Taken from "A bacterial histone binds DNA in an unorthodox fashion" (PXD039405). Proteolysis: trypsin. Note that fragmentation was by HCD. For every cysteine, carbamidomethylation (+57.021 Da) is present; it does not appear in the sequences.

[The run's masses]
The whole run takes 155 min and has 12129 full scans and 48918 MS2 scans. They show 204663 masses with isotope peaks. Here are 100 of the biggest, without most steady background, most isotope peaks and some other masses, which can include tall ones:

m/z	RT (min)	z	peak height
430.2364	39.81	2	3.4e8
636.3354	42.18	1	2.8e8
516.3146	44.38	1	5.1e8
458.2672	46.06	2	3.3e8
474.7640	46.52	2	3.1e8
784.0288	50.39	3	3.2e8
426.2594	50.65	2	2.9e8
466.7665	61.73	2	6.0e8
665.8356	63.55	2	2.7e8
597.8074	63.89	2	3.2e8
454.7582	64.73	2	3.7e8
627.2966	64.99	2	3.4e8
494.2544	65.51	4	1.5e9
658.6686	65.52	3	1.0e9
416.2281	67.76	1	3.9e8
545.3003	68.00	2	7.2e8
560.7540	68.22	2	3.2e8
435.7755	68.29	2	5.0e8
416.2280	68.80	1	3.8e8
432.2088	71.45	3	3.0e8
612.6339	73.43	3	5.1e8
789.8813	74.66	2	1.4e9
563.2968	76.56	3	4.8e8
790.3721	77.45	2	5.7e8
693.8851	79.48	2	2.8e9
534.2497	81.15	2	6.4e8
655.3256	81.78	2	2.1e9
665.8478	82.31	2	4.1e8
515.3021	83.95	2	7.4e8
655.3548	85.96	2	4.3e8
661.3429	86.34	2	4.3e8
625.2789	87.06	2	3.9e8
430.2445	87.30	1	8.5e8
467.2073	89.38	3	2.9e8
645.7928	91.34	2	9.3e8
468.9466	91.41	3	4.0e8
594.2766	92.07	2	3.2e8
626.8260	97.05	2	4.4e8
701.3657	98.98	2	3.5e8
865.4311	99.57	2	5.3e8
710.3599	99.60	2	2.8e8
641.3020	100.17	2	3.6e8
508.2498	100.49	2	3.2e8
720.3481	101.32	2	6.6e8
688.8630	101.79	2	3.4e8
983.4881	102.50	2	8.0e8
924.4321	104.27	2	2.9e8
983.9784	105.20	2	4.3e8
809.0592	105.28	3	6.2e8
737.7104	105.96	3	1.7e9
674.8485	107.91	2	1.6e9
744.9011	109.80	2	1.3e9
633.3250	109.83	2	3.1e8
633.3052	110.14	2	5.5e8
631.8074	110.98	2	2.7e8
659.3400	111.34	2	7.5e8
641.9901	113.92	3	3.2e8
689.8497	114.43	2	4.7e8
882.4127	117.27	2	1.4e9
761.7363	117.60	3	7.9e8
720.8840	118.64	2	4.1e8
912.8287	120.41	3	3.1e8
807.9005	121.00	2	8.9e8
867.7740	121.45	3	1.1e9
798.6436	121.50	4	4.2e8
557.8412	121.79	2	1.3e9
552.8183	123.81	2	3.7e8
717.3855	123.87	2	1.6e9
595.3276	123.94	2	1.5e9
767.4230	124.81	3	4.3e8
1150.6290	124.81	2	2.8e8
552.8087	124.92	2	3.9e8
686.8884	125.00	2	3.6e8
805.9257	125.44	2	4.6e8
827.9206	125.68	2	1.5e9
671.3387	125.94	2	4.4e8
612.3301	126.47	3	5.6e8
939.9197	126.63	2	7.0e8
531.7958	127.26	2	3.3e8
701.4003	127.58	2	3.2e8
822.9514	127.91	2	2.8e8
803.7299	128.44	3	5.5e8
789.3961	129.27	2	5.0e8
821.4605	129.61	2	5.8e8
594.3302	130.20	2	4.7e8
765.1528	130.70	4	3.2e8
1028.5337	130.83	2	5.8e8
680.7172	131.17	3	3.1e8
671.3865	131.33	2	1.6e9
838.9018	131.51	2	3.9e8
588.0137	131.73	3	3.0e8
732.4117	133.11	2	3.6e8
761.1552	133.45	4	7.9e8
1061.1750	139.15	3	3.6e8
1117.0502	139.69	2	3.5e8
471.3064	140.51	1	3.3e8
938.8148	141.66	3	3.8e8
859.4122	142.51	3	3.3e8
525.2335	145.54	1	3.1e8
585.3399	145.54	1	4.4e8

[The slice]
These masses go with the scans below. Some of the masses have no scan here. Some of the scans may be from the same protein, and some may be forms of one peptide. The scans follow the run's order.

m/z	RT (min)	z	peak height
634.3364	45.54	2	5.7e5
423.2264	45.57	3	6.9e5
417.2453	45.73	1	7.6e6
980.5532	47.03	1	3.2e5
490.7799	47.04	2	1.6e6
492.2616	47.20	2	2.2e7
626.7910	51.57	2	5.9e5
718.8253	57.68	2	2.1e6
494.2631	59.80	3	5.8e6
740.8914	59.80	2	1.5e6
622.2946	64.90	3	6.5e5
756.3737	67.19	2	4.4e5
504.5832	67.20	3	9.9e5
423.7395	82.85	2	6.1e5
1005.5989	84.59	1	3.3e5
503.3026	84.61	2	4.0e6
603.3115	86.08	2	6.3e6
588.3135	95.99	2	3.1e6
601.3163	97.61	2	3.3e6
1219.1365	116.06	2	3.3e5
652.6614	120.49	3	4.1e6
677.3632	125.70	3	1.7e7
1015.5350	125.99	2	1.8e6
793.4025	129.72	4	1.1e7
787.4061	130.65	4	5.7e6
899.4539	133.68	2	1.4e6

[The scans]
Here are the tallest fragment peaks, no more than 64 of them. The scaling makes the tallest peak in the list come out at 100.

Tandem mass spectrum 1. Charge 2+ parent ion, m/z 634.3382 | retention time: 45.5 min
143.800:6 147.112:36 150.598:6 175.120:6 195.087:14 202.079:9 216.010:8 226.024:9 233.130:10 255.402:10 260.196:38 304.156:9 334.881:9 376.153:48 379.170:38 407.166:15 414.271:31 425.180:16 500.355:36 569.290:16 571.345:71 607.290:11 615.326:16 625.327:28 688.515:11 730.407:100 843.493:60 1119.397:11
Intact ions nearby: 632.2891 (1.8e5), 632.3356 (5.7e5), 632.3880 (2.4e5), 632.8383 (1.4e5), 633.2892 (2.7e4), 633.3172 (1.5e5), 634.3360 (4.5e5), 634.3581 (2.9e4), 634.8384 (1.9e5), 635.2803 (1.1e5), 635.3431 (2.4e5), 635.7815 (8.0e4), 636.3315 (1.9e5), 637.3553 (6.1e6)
Identified fragments: 147.112 y1, 260.196 y2, 414.271 y4, 730.407 y7, 843.493 y8, 425.180 b4, 407.166 b4-H2O, 625.327 parent-H2O++, 195.087 GH internal
Sequences that fit: {"ETGHISTQGPLK": "90%"}
From: Lipoprotein (Bd3634, Q6MHB6)

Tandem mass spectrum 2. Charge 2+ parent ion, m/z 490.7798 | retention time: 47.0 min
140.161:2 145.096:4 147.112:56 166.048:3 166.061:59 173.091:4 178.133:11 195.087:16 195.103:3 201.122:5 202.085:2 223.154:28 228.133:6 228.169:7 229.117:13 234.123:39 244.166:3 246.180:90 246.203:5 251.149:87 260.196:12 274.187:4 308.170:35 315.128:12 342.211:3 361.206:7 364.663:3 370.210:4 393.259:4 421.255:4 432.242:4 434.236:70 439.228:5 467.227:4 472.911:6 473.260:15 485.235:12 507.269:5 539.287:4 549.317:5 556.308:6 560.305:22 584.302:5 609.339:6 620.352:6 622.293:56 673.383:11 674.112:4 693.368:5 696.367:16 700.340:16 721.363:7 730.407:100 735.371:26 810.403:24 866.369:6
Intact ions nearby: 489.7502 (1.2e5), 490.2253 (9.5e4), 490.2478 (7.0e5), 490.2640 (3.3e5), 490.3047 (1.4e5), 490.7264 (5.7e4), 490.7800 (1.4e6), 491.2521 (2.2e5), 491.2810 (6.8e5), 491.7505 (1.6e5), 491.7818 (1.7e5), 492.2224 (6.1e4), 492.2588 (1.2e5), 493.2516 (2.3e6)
Identified fragments: 147.112 y1, 246.180 y2, 361.206 y3, 432.242 y4, 560.305 y6, 673.383 y7, 730.407 y8, 434.236 y9++, 251.149 b2, 308.170 b3, 421.255 b4, 549.317 b6, 620.352 b7, 735.371 b8, 228.169 y2-H2O, 223.154 a2, 393.259 a4, 195.087 HG internal, 228.133 GLG internal, 315.128 GAAD internal
Sequences that fit: {"IHGLGAADVK": "99%"}
From: Succinyl-diaminopimelate desuccinylase (dapE, Q6MRF8)

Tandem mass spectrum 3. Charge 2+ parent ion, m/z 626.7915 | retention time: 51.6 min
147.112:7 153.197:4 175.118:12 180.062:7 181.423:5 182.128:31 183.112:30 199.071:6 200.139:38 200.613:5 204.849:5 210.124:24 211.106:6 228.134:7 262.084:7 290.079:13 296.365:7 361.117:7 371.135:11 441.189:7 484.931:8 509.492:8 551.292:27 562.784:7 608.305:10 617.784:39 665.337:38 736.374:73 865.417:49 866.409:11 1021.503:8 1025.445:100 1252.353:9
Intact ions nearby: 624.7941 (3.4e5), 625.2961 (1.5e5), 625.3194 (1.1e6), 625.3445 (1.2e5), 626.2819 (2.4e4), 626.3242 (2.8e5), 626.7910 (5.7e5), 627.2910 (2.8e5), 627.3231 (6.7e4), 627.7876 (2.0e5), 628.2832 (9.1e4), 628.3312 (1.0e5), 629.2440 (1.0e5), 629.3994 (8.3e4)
Identified fragments: 175.118 y1, 551.292 y5, 665.337 y6, 736.374 y7, 865.417 y8, 1025.445 y9, 228.134 b2, 210.124 b2-H2O, 211.106 b2-NH3, 371.135 b3-NH3, 200.139 a2, 617.784 parent-H2O++, 262.084 CE-CO internal, 290.079 CE internal, 361.117 CEA internal
Sequences that fit: {"QVCEANGATFR": "99%"}
From: Succinyl-diaminopimelate desuccinylase (dapE, Q6MRF8)

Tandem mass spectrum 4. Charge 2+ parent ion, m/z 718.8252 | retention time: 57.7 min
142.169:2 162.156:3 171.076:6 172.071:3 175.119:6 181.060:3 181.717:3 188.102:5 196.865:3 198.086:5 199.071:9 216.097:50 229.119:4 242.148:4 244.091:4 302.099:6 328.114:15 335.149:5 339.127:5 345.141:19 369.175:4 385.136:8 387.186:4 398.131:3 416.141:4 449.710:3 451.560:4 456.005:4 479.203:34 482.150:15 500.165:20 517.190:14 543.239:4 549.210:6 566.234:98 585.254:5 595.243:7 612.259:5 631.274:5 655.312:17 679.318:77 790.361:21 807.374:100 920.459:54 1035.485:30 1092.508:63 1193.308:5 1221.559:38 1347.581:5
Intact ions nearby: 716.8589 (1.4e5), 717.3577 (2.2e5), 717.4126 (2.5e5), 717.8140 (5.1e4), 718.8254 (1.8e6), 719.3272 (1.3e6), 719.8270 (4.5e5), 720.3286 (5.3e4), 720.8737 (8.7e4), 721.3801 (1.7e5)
Identified fragments: 175.119 y1, 335.149 y2, 479.203 y4, 566.234 y5, 679.318 y6, 807.374 y7, 920.459 y8, 1035.485 y9, 1092.508 y10, 1221.559 y11, 216.097 b2, 345.141 b3, 517.190 b5, 549.210 y5-NH3, 198.086 b2-H2O, 199.071 b2-NH3, 328.114 b3-NH3, 385.136 b4-NH3, 500.165 b5-NH3, 612.259 b6-H2O, 188.102 a2, 229.119 DI internal, 242.148 IQ internal, 244.091 NE internal, 302.099 EGD internal, 416.141 NEGD internal
Sequences that fit: {"TNEGDIQISGSCR": "99%"}
From: Succinyl-diaminopimelate desuccinylase (dapE, Q6MRF8)

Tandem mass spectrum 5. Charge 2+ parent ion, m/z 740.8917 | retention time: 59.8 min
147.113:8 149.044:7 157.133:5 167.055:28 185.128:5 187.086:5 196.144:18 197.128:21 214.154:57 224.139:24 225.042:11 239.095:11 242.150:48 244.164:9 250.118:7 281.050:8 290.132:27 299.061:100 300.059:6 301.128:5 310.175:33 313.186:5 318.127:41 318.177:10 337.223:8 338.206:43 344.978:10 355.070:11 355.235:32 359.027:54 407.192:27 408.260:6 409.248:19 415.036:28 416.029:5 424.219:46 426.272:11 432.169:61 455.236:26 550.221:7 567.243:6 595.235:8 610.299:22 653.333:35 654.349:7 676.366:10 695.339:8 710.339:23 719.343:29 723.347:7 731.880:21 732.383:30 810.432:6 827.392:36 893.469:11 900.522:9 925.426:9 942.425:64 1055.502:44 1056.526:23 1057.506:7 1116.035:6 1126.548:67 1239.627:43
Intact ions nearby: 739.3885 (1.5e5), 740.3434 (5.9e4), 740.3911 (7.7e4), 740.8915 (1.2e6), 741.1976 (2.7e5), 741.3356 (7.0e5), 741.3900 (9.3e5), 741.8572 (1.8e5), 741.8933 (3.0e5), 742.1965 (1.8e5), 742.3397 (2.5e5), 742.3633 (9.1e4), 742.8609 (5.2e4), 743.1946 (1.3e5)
Identified fragments: 147.113 y1, 318.177 y3, 455.236 y4, 653.333 y6, 827.392 y8, 942.425 y9, 1055.502 y10, 1126.548 y11, 1239.627 y12, 242.150 b2, 355.235 b3, 426.272 b4, 723.347 y7-NH3, 224.139 b2-H2O, 337.223 b3-H2O, 338.206 b3-NH3, 408.260 b4-H2O, 409.248 b4-NH3, 810.432 b8-H2O, 214.154 a2, 731.880 parent-H2O++, 732.383 parent-NH3++, 157.133 IA-CO internal, 185.128 IA internal
Sequences that fit: {"QLIAIDSSPTHGNK": "99%"}
From: Succinyl-diaminopimelate desuccinylase (dapE, Q6MRF8)

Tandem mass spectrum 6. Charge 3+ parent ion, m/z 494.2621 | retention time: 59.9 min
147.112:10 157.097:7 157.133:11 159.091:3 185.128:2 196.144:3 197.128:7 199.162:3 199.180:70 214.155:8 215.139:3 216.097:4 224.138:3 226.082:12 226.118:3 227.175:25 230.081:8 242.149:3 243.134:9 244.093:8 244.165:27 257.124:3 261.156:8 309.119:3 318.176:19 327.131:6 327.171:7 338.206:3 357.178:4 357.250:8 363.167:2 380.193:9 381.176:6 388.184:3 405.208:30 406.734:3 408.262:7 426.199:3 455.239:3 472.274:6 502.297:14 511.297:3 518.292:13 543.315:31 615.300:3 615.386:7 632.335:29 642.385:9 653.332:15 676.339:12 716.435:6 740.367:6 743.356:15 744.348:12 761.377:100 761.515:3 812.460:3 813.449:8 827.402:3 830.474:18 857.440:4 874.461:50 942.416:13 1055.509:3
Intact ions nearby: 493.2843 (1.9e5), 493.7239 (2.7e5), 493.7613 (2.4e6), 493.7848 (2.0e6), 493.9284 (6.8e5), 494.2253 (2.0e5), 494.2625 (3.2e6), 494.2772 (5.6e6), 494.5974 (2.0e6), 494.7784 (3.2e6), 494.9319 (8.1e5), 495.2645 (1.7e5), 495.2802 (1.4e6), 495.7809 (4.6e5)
The same neutral mass as scan 5, at another charge and at about the same time. The peaks in common include scan 5's b2, y1, y3, y4, y6, y8, y9 and y10.
Identified fragments: 147.112 y1, 261.156 y2, 318.176 y3, 455.239 y4, 653.332 y6, 327.171 y6++, 740.367 y7, 827.402 y8, 942.416 y9, 1055.509 y10, 242.149 b2, 224.138 b2-H2O, 338.206 b3-NH3, 408.262 b4-H2O, 214.155 a2
Sequences that fit: {"QLIAIDSSPTHGNK": "90%"}
From: Succinyl-diaminopimelate desuccinylase (dapE, Q6MRF8)
Probably co-isolated: ILENLSGNK/2 at m/z 494.28, with 227.175 b2, 405.208 y4, 518.292 y5, 632.335 y6, 761.377 y7, 874.461 y8

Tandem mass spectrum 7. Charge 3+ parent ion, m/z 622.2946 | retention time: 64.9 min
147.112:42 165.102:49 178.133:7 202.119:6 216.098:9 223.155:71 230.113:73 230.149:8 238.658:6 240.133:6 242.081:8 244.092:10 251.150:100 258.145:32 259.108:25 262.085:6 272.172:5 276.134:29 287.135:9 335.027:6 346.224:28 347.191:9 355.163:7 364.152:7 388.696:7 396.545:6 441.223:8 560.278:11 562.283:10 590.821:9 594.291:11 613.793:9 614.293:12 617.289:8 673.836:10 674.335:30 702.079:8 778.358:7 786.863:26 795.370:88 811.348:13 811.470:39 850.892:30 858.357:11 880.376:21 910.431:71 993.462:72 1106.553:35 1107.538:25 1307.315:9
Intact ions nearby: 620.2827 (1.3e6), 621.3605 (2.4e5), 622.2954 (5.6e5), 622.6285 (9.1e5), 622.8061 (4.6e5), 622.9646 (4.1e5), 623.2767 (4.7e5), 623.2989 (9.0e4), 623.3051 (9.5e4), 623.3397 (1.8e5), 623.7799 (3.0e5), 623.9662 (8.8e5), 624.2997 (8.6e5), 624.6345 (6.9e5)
Identified fragments: 147.112 y1, 347.191 y3, 562.283 y5, 617.289 y11++, 673.836 y12++, 276.134 b2, 795.370 b14++, 258.145 y2-H2O, 259.108 b2-NH3, 614.293 b5-H2O, 786.863 b14-NH3++, 850.892 b15-H2O++, 287.135 TNA internal
Sequences that fit: {"FQNEIDRDDGLTNAEK": "90%"}
From: Lipoprotein (Bd3634, Q6MHB6)
Probably co-isolated: HLLDDFNNQK/2 at m/z 622.31, with 251.150 b2, 594.291 b5, 880.376 y7, 993.462 y8, 1106.553 y9

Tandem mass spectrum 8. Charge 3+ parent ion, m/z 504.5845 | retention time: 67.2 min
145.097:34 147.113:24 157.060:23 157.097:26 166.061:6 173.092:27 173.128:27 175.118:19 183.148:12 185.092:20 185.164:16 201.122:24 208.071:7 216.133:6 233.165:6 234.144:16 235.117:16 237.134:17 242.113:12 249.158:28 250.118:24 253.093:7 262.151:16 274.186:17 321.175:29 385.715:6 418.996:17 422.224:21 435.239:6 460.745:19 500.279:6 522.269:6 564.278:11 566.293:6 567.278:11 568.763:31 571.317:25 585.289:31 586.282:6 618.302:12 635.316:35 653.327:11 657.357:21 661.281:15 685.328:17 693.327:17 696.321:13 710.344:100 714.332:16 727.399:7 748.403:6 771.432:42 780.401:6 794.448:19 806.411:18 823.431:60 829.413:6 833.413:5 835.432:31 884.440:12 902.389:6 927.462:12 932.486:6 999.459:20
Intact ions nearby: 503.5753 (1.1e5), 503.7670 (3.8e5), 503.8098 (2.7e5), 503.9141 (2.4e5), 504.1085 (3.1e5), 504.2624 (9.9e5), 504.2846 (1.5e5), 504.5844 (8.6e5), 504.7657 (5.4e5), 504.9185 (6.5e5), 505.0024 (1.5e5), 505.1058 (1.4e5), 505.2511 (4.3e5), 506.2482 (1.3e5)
Identified fragments: 147.113 y1, 234.144 y2, 321.175 y3, 422.224 y4, 585.289 y5, 714.332 y6, 884.440 y8, 999.459 y9, 568.763 y10++, 618.302 y11++, 685.328 b6, 927.462 b8, 216.133 y2-H2O, 567.278 y5-H2O, 696.321 y6-H2O, 780.401 b7-H2O, 249.158 a2
Sequences that fit: {"YLVHDGLEYTSSK": "99%"}
From: Lipoprotein (Bd3634, Q6MHB6)

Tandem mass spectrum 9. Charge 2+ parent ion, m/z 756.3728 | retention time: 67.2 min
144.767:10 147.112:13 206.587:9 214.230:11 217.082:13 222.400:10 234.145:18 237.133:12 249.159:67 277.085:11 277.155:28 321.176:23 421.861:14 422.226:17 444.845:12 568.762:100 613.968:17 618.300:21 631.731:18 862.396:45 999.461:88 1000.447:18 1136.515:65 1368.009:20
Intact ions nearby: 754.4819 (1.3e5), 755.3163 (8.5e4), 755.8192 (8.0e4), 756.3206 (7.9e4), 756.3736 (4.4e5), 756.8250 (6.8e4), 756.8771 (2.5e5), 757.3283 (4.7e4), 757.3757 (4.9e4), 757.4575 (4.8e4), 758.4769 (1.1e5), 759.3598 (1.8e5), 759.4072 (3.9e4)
Same neutral mass as scan 8, in a different charge state and at about the same time. Shared peaks include scan 8's y1, y2, y3, y4, y9, y10++ and y11++.
Identified fragments: 147.112 y1, 234.145 y2, 321.176 y3, 422.226 y4, 999.461 y9, 1136.515 y10, 568.762 y10++, 618.300 y11++, 277.155 b2, 249.159 a2, 237.133 VH internal
Sequences that fit: {"YLVHDGLEYTSSK": "99%"}
From: Lipoprotein (Bd3634, Q6MHB6)

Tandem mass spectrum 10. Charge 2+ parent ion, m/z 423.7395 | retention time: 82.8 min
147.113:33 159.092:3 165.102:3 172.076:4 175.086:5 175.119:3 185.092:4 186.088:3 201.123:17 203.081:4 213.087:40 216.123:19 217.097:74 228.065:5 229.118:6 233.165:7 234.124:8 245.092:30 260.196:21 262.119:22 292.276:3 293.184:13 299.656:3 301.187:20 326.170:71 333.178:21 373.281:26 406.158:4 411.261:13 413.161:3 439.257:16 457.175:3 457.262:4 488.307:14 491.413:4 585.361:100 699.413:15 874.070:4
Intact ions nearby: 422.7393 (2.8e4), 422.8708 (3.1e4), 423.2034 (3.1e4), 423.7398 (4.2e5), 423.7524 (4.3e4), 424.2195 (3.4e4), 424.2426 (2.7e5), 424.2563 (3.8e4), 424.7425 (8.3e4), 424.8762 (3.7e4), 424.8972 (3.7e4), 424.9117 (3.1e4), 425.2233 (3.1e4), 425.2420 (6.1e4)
Identified fragments: 147.113 y1, 260.196 y2, 373.281 y3, 488.307 y4, 585.361 y5, 293.184 y5++, 262.119 b2, 245.092 b2-NH3, 457.175 b4-NH3, 234.124 a2, 185.092 PD-CO internal, 201.123 DL-CO internal, 213.087 PD internal, 229.118 DL internal, 326.170 PDL internal, 439.257 PDLL internal
Sequences that fit: {"FNPDLLK": "99%"}
From: Lipoprotein (Bd3634, Q6MHB6)

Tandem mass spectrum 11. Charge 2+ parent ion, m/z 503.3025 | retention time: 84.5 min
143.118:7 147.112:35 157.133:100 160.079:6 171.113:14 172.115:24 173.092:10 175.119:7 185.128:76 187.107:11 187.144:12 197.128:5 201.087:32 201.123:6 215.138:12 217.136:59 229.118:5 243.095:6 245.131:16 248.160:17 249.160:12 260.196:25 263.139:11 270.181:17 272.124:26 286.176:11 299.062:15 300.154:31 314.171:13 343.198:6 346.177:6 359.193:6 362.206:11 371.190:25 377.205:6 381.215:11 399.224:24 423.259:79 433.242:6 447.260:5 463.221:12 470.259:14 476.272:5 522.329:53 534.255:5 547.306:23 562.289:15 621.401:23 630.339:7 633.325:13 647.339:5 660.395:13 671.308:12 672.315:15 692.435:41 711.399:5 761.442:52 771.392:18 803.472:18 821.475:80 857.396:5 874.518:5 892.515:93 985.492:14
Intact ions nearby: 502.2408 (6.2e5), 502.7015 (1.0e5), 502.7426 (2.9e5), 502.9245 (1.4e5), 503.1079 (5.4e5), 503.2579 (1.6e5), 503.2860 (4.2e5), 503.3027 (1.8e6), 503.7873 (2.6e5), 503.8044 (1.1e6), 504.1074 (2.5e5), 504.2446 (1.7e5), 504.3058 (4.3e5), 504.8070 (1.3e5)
Identified fragments: 147.112 y1, 260.196 y2, 423.259 y3, 522.329 y4, 621.401 y5, 692.435 y6, 821.475 y7, 892.515 y8, 185.128 b2, 314.171 b3, 803.472 y7-H2O, 157.133 a2, 286.176 a3, 143.118 AV-CO internal, 171.113 AV internal, 173.092 AE-CO internal, 201.087 AE internal, 263.139 VY internal, 270.181 AVV internal, 272.124 AEA internal, 300.154 EAV internal, 362.206 VVY internal, 371.190 AEAV internal, 399.224 EAVV internal, 433.242 AVVY internal
Sequences that fit: {"IAEAVVYLK": "99%"}
From: Crp/Fnr family transcriptional regulator (Bd1300, Q6MNF7)

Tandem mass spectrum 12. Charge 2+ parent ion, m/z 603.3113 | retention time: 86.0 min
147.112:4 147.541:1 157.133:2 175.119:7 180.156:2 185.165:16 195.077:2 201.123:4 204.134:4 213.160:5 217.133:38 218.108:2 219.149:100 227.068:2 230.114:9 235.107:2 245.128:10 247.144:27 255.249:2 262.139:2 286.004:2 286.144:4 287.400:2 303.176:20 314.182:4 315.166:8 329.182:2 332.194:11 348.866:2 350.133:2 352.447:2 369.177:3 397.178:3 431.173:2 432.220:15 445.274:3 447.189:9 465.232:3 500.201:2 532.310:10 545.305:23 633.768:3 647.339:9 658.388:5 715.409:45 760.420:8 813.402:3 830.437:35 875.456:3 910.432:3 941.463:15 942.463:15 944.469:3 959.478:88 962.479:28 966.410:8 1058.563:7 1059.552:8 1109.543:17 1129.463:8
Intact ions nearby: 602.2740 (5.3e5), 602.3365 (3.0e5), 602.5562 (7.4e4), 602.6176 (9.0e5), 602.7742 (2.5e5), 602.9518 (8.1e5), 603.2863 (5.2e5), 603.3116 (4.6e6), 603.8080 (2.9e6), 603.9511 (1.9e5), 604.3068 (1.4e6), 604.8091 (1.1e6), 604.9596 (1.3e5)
Identified fragments: 175.119 y1, 303.176 y2, 432.220 y3, 545.305 y4, 658.388 y5, 715.409 y6, 830.437 y7, 959.478 y8, 247.144 b2, 813.402 y7-NH3, 941.463 y8-H2O, 219.149 a2, 942.463 y8-H2O isotope
Sequences that fit: {"FVEDGLIEQR": "99%"}
From: Crp/Fnr family transcriptional regulator (Bd1300, Q6MNF7)

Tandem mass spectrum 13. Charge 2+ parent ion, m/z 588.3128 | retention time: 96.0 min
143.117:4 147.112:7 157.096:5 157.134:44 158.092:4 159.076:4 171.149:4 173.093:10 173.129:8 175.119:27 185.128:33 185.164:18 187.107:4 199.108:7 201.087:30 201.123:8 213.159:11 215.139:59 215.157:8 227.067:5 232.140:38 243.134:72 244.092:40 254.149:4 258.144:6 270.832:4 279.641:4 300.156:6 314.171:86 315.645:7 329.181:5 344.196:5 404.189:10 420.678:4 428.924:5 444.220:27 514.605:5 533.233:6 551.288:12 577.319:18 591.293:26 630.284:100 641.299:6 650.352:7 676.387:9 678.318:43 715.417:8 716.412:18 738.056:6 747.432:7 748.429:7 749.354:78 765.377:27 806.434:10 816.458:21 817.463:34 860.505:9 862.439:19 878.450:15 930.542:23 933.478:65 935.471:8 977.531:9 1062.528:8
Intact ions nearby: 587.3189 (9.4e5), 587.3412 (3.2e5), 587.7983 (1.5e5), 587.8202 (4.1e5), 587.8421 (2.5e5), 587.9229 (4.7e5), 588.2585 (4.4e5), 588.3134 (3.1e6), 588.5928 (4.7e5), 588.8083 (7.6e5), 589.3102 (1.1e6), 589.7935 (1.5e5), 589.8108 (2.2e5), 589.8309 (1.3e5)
Identified fragments: 175.119 y1, 444.220 y4, 591.293 y5, 678.318 y6, 749.354 y7, 862.439 y8, 933.478 y9, 1062.528 y10, 243.134 b2, 314.171 b3, 158.092 y1-NH3, 215.139 a2, 157.134 AL-CO internal, 159.076 AS internal, 173.093 EA-CO internal, 185.128 AL internal, 201.087 EA internal
Sequences that fit: {"LEALASFGPDR": "90%"}
From: Succinyl-diaminopimelate desuccinylase (dapE, Q6MRF8)

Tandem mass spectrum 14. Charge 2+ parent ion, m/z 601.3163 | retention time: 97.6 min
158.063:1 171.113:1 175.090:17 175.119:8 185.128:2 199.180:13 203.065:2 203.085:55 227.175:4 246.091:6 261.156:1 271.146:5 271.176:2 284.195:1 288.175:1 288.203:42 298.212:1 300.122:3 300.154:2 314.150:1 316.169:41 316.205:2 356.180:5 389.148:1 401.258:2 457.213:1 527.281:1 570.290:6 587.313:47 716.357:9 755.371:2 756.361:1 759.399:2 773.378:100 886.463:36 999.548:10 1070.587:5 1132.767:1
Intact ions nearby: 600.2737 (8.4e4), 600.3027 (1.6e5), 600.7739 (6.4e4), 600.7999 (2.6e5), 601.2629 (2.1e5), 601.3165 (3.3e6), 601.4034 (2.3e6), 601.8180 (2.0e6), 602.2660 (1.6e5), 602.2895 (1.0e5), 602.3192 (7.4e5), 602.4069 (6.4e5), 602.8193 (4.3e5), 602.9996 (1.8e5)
Identified fragments: 175.119 y1, 288.203 y2, 587.313 y5, 716.357 y6, 773.378 y7, 886.463 y8, 999.548 y9, 1070.587 y10, 203.085 b2, 316.169 b3, 271.176 y2-NH3, 570.290 y5-NH3, 755.371 y7-H2O, 527.281 y10-NH3++, 175.090 a2, 288.175 a3, 171.113 IG internal, 185.128 AL internal, 199.180 LI-CO internal, 203.065 SD internal, 227.175 LI internal, 284.195 LIG internal, 298.212 ALI internal, 300.154 IGE internal
Sequences that fit: {"MALIGEPSDLR": "99%"}
From: Succinyl-diaminopimelate desuccinylase (dapE, Q6MRF8)

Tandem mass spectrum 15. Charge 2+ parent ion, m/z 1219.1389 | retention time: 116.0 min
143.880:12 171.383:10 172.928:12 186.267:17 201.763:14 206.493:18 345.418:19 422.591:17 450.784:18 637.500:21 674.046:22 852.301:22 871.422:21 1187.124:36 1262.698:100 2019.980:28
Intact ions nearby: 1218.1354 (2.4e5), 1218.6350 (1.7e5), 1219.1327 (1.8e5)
Identified fragments: nothing assigned
Sequences that fit: unidentified

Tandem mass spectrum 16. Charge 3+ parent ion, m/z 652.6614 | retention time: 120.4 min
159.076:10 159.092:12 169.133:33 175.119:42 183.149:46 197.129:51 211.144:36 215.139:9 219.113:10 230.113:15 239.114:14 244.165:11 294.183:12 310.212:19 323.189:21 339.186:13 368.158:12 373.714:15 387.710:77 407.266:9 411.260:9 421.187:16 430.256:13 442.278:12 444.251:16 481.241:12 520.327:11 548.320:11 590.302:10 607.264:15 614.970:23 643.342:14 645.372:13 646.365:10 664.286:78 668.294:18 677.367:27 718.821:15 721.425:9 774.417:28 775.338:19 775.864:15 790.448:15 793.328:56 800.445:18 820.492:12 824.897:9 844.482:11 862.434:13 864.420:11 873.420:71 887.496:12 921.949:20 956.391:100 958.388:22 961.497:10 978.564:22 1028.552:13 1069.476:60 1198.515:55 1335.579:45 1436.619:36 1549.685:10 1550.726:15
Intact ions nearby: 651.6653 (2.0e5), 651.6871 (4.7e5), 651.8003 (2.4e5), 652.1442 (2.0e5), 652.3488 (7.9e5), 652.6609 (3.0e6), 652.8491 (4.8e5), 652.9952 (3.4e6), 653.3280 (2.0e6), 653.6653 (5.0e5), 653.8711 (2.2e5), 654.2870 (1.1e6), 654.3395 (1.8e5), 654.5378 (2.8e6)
Identified fragments: 175.119 y1, 421.187 y3, 607.264 y4, 664.286 y5, 793.328 y6, 956.391 y7, 1069.476 y8, 1198.515 y9, 1335.579 y10, 668.294 y10++, 1436.619 y11, 718.821 y11++, 824.897 y13++, 873.420 y14++, 921.949 y15++, 614.970 y15+++, 211.144 b2, 407.266 b4, 887.496 b8, 444.251 b8++, 864.420 y14-H2O++, 183.149 a2, 169.133 PV-CO internal, 197.129 PV internal, 215.139 IT internal, 239.114 TH internal, 294.183 PPV internal, 310.212 PVI internal, 368.158 THE internal, 411.260 PVIT internal, 481.241 ITHE internal, 548.320 PVITH internal, 645.372 PPVITH internal, 159.092 Imm-W
Sequences that fit: {"IPPVITHEIYEGWMDR": "99%"}
From: Succinyl-diaminopimelate desuccinylase (dapE, Q6MRF8)

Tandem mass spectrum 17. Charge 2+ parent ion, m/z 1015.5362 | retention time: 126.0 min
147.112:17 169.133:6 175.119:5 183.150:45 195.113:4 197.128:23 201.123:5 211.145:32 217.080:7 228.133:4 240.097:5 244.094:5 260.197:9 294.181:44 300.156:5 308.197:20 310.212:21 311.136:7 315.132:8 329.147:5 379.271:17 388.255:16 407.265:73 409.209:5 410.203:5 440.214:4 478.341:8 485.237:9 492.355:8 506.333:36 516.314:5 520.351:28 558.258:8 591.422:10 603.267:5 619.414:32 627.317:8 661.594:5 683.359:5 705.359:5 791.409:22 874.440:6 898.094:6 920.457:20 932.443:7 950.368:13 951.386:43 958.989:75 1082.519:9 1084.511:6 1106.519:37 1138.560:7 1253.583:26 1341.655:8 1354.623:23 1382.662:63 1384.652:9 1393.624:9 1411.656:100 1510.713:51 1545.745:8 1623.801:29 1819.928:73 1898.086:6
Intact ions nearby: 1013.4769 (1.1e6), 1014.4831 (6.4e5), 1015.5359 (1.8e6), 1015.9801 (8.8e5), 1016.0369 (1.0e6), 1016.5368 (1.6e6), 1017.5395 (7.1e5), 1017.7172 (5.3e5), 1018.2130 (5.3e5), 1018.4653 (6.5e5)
Identified fragments: 147.112 y1, 260.197 y2, 388.255 y4, 516.314 y5, 791.409 y8, 920.457 y9, 1106.519 y11, 1253.583 y12, 1354.623 y13, 1411.656 y14, 1510.713 y15, 1623.801 y16, 1819.928 y18, 958.989 y19++, 211.145 b2, 308.197 b3, 407.265 b4, 520.351 b5, 619.414 b6, 1393.624 y14-H2O, 183.150 a2, 379.271 a4, 492.355 a5, 591.422 a6, 169.133 PV-CO internal, 195.113 PP internal, 197.128 PV internal, 217.080 ES internal, 294.181 PPV internal, 310.212 PVL internal, 506.333 PPVLV internal
Sequences that fit: {"LPPVLVGTFGEESGMQGALK": "99%"}
From: Succinyl-diaminopimelate desuccinylase (dapE, Q6MRF8)

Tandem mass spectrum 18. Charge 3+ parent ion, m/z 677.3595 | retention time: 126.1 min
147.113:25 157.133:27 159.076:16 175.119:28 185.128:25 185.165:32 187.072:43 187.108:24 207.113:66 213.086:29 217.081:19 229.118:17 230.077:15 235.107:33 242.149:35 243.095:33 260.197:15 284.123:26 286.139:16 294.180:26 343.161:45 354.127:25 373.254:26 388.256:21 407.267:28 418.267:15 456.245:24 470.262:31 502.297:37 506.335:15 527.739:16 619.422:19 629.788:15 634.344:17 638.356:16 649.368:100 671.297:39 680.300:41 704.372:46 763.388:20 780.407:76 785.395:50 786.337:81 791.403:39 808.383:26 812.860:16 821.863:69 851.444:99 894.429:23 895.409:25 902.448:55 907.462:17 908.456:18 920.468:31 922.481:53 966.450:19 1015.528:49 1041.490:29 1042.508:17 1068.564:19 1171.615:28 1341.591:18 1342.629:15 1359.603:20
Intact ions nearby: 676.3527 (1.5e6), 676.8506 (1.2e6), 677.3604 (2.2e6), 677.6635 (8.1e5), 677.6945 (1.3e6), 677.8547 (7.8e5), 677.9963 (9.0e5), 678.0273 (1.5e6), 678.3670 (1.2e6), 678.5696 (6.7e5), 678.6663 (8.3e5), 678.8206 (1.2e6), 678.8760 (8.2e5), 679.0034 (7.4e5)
Same neutral mass as scan 17, in a different charge state and at about the same time. The peaks in common include that scan's b4, b6, y1, y2, y4, y8 and y9.
Identified fragments: 147.113 y1, 260.197 y2, 388.256 y4, 704.372 y7, 791.403 y8, 920.468 y9, 407.267 b4, 619.422 b6, 902.448 y9-H2O
Sequences that fit: {"LPPVLVGTFGEESGMQGALK": "90%"}
From: Succinyl-diaminopimelate desuccinylase (dapE, Q6MRF8)

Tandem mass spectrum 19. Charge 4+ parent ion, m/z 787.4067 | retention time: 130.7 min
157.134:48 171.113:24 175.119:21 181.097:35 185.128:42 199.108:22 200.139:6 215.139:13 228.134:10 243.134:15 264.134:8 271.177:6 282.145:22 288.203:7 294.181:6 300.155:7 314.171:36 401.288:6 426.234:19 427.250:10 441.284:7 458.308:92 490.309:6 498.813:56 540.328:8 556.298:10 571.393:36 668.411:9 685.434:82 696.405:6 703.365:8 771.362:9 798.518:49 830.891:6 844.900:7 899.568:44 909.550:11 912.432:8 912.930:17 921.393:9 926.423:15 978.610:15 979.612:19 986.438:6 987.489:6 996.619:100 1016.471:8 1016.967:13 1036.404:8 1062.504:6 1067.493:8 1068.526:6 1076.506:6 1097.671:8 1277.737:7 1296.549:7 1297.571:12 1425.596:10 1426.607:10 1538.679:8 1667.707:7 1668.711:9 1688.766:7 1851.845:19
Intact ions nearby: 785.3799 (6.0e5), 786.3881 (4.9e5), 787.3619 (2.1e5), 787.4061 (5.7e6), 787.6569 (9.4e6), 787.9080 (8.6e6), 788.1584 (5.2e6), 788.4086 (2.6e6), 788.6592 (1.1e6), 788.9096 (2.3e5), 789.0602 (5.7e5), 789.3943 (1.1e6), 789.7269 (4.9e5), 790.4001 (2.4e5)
Identified fragments: 175.119 y1, 288.203 y2, 401.288 y3, 458.308 y4, 571.393 y5, 685.434 y6, 798.518 y7, 899.568 y8, 996.619 y9, 498.813 y9++, 1097.671 y10, 185.128 b2, 314.171 b3, 427.250 b4, 556.298 b5, 703.365 b6, 1068.526 b9, 771.362 b13++, 1688.766 b14, 844.900 b14++, 1851.845 b15, 926.423 b15++, 271.177 y2-NH3, 441.284 y4-NH3, 668.411 y6-NH3, 978.610 y9-H2O, 540.328 y10-H2O++, 1016.471 b17-H2O++, 1016.967 b17-NH3++, 1067.493 b18-NH3++, 157.134 a2, 171.113 IG internal, 181.097 PT-H2O internal, 199.108 PT internal, 200.139 LN-CO internal, 215.139 TL internal, 228.134 LN internal, 243.134 LE internal, 282.145 PTT-H2O internal, 300.155 PTT internal, 426.234 PTLN internal, 979.612 y9-H2O isotope
Sequences that fit: {"ALELEFLDHKDDDFYPTTPTLNIGLIR": "99%"}
From: Succinyl-diaminopimelate desuccinylase (dapE, Q6MRF8)

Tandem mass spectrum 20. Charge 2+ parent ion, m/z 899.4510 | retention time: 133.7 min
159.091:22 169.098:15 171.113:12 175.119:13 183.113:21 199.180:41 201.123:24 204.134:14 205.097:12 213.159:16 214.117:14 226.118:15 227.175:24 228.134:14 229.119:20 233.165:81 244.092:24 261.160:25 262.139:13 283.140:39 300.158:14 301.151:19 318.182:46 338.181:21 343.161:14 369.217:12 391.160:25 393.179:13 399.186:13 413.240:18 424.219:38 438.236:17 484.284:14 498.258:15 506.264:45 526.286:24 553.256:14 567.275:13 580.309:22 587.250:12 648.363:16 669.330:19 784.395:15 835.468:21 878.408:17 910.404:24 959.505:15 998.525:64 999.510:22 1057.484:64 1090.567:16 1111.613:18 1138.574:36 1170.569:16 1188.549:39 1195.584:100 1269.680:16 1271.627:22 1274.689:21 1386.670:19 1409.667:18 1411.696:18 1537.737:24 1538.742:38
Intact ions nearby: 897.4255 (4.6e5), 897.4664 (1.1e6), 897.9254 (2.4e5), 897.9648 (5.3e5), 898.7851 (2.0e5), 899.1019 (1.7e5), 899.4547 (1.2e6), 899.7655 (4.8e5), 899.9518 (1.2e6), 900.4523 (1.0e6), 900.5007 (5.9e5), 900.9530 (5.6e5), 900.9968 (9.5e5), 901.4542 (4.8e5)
Identified fragments: 262.139 y2, 393.179 y3, 506.264 y4, 669.330 y5, 1195.584 y10, 1409.667 y12, 1537.737 y14, 261.160 b2, 318.182 b3, 233.165 a2, 244.092 GAD internal, 283.140 GPQ internal, 343.161 GADV internal, 391.160 FGAD internal, 1538.742 y14 isotope
Sequences that fit: {"IFGADVGPQMLYLMDK": "99%"}
From: Lipoprotein (Bd3634, Q6MHB6)
Probably co-isolated: VNSLDTLFEDIDQYK/2 at m/z 900.44, with 214.117 b2, 301.151 b3, 438.236 y3, 1057.484 y8, 1170.569 y9

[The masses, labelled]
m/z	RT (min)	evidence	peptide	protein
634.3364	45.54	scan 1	ETGHISTQGPLK	Lipoprotein (Q6MHB6)
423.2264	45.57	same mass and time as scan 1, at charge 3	ETGHISTQGPLK	Lipoprotein (Q6MHB6)
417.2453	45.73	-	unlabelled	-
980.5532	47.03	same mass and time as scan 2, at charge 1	IHGLGAADVK	dapE
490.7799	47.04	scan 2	IHGLGAADVK	dapE
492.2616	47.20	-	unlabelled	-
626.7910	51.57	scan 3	QVCEANGATFR	dapE
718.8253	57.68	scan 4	TNEGDIQISGSCR	dapE
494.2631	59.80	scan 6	QLIAIDSSPTHGNK	dapE
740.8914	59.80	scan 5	QLIAIDSSPTHGNK	dapE
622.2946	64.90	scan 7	FQNEIDRDDGLTNAEK	Lipoprotein (Q6MHB6)
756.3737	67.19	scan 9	YLVHDGLEYTSSK	Lipoprotein (Q6MHB6)
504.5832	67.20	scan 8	YLVHDGLEYTSSK	Lipoprotein (Q6MHB6)
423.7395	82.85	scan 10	FNPDLLK	Lipoprotein (Q6MHB6)
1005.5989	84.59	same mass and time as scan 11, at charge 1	IAEAVVYLK	Crp/Fnr family transcriptional regulator (Q6MNF7)
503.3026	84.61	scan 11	IAEAVVYLK	Crp/Fnr family transcriptional regulator (Q6MNF7)
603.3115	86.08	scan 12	FVEDGLIEQR	Crp/Fnr family transcriptional regulator (Q6MNF7)
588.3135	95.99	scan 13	LEALASFGPDR	dapE
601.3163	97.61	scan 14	MALIGEPSDLR	dapE
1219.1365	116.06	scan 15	unlabelled	-
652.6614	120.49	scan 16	IPPVITHEIYEGWMDR	dapE
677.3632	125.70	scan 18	LPPVLVGTFGEESGMQGALK	dapE
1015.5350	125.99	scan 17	LPPVLVGTFGEESGMQGALK	dapE
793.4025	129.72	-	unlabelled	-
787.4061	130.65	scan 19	ALELEFLDHKDDDFYPTTPTLNIGLIR	dapE
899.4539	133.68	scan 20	IFGADVGPQMLYLMDK	Lipoprotein (Q6MHB6)

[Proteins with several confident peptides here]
- Scans 1, 7, 8, 9, 10 and 20: 5 peptides of Lipoprotein (Bd3634, Q6MHB6). These scans cover residues 152-167, 325-331, 343-355, 366-381 and 551-562 of its 584 residues.
- Scans 2, 3, 4, 5, 6, 13, 14, 16, 17, 18 and 19: 9 peptides of Succinyl-diaminopimelate desuccinylase (dapE, Q6MRF8). These scans cover residues 9-22, 101-110, 117-127, 131-150, 161-171, 288-343 and 346-356 of its 448 residues.
- Scans 11 and 12: 2 peptides of Crp/Fnr family transcriptional regulator (Bd1300, Q6MNF7). These scans cover residues 134-142 and 173-182 of its 198 residues.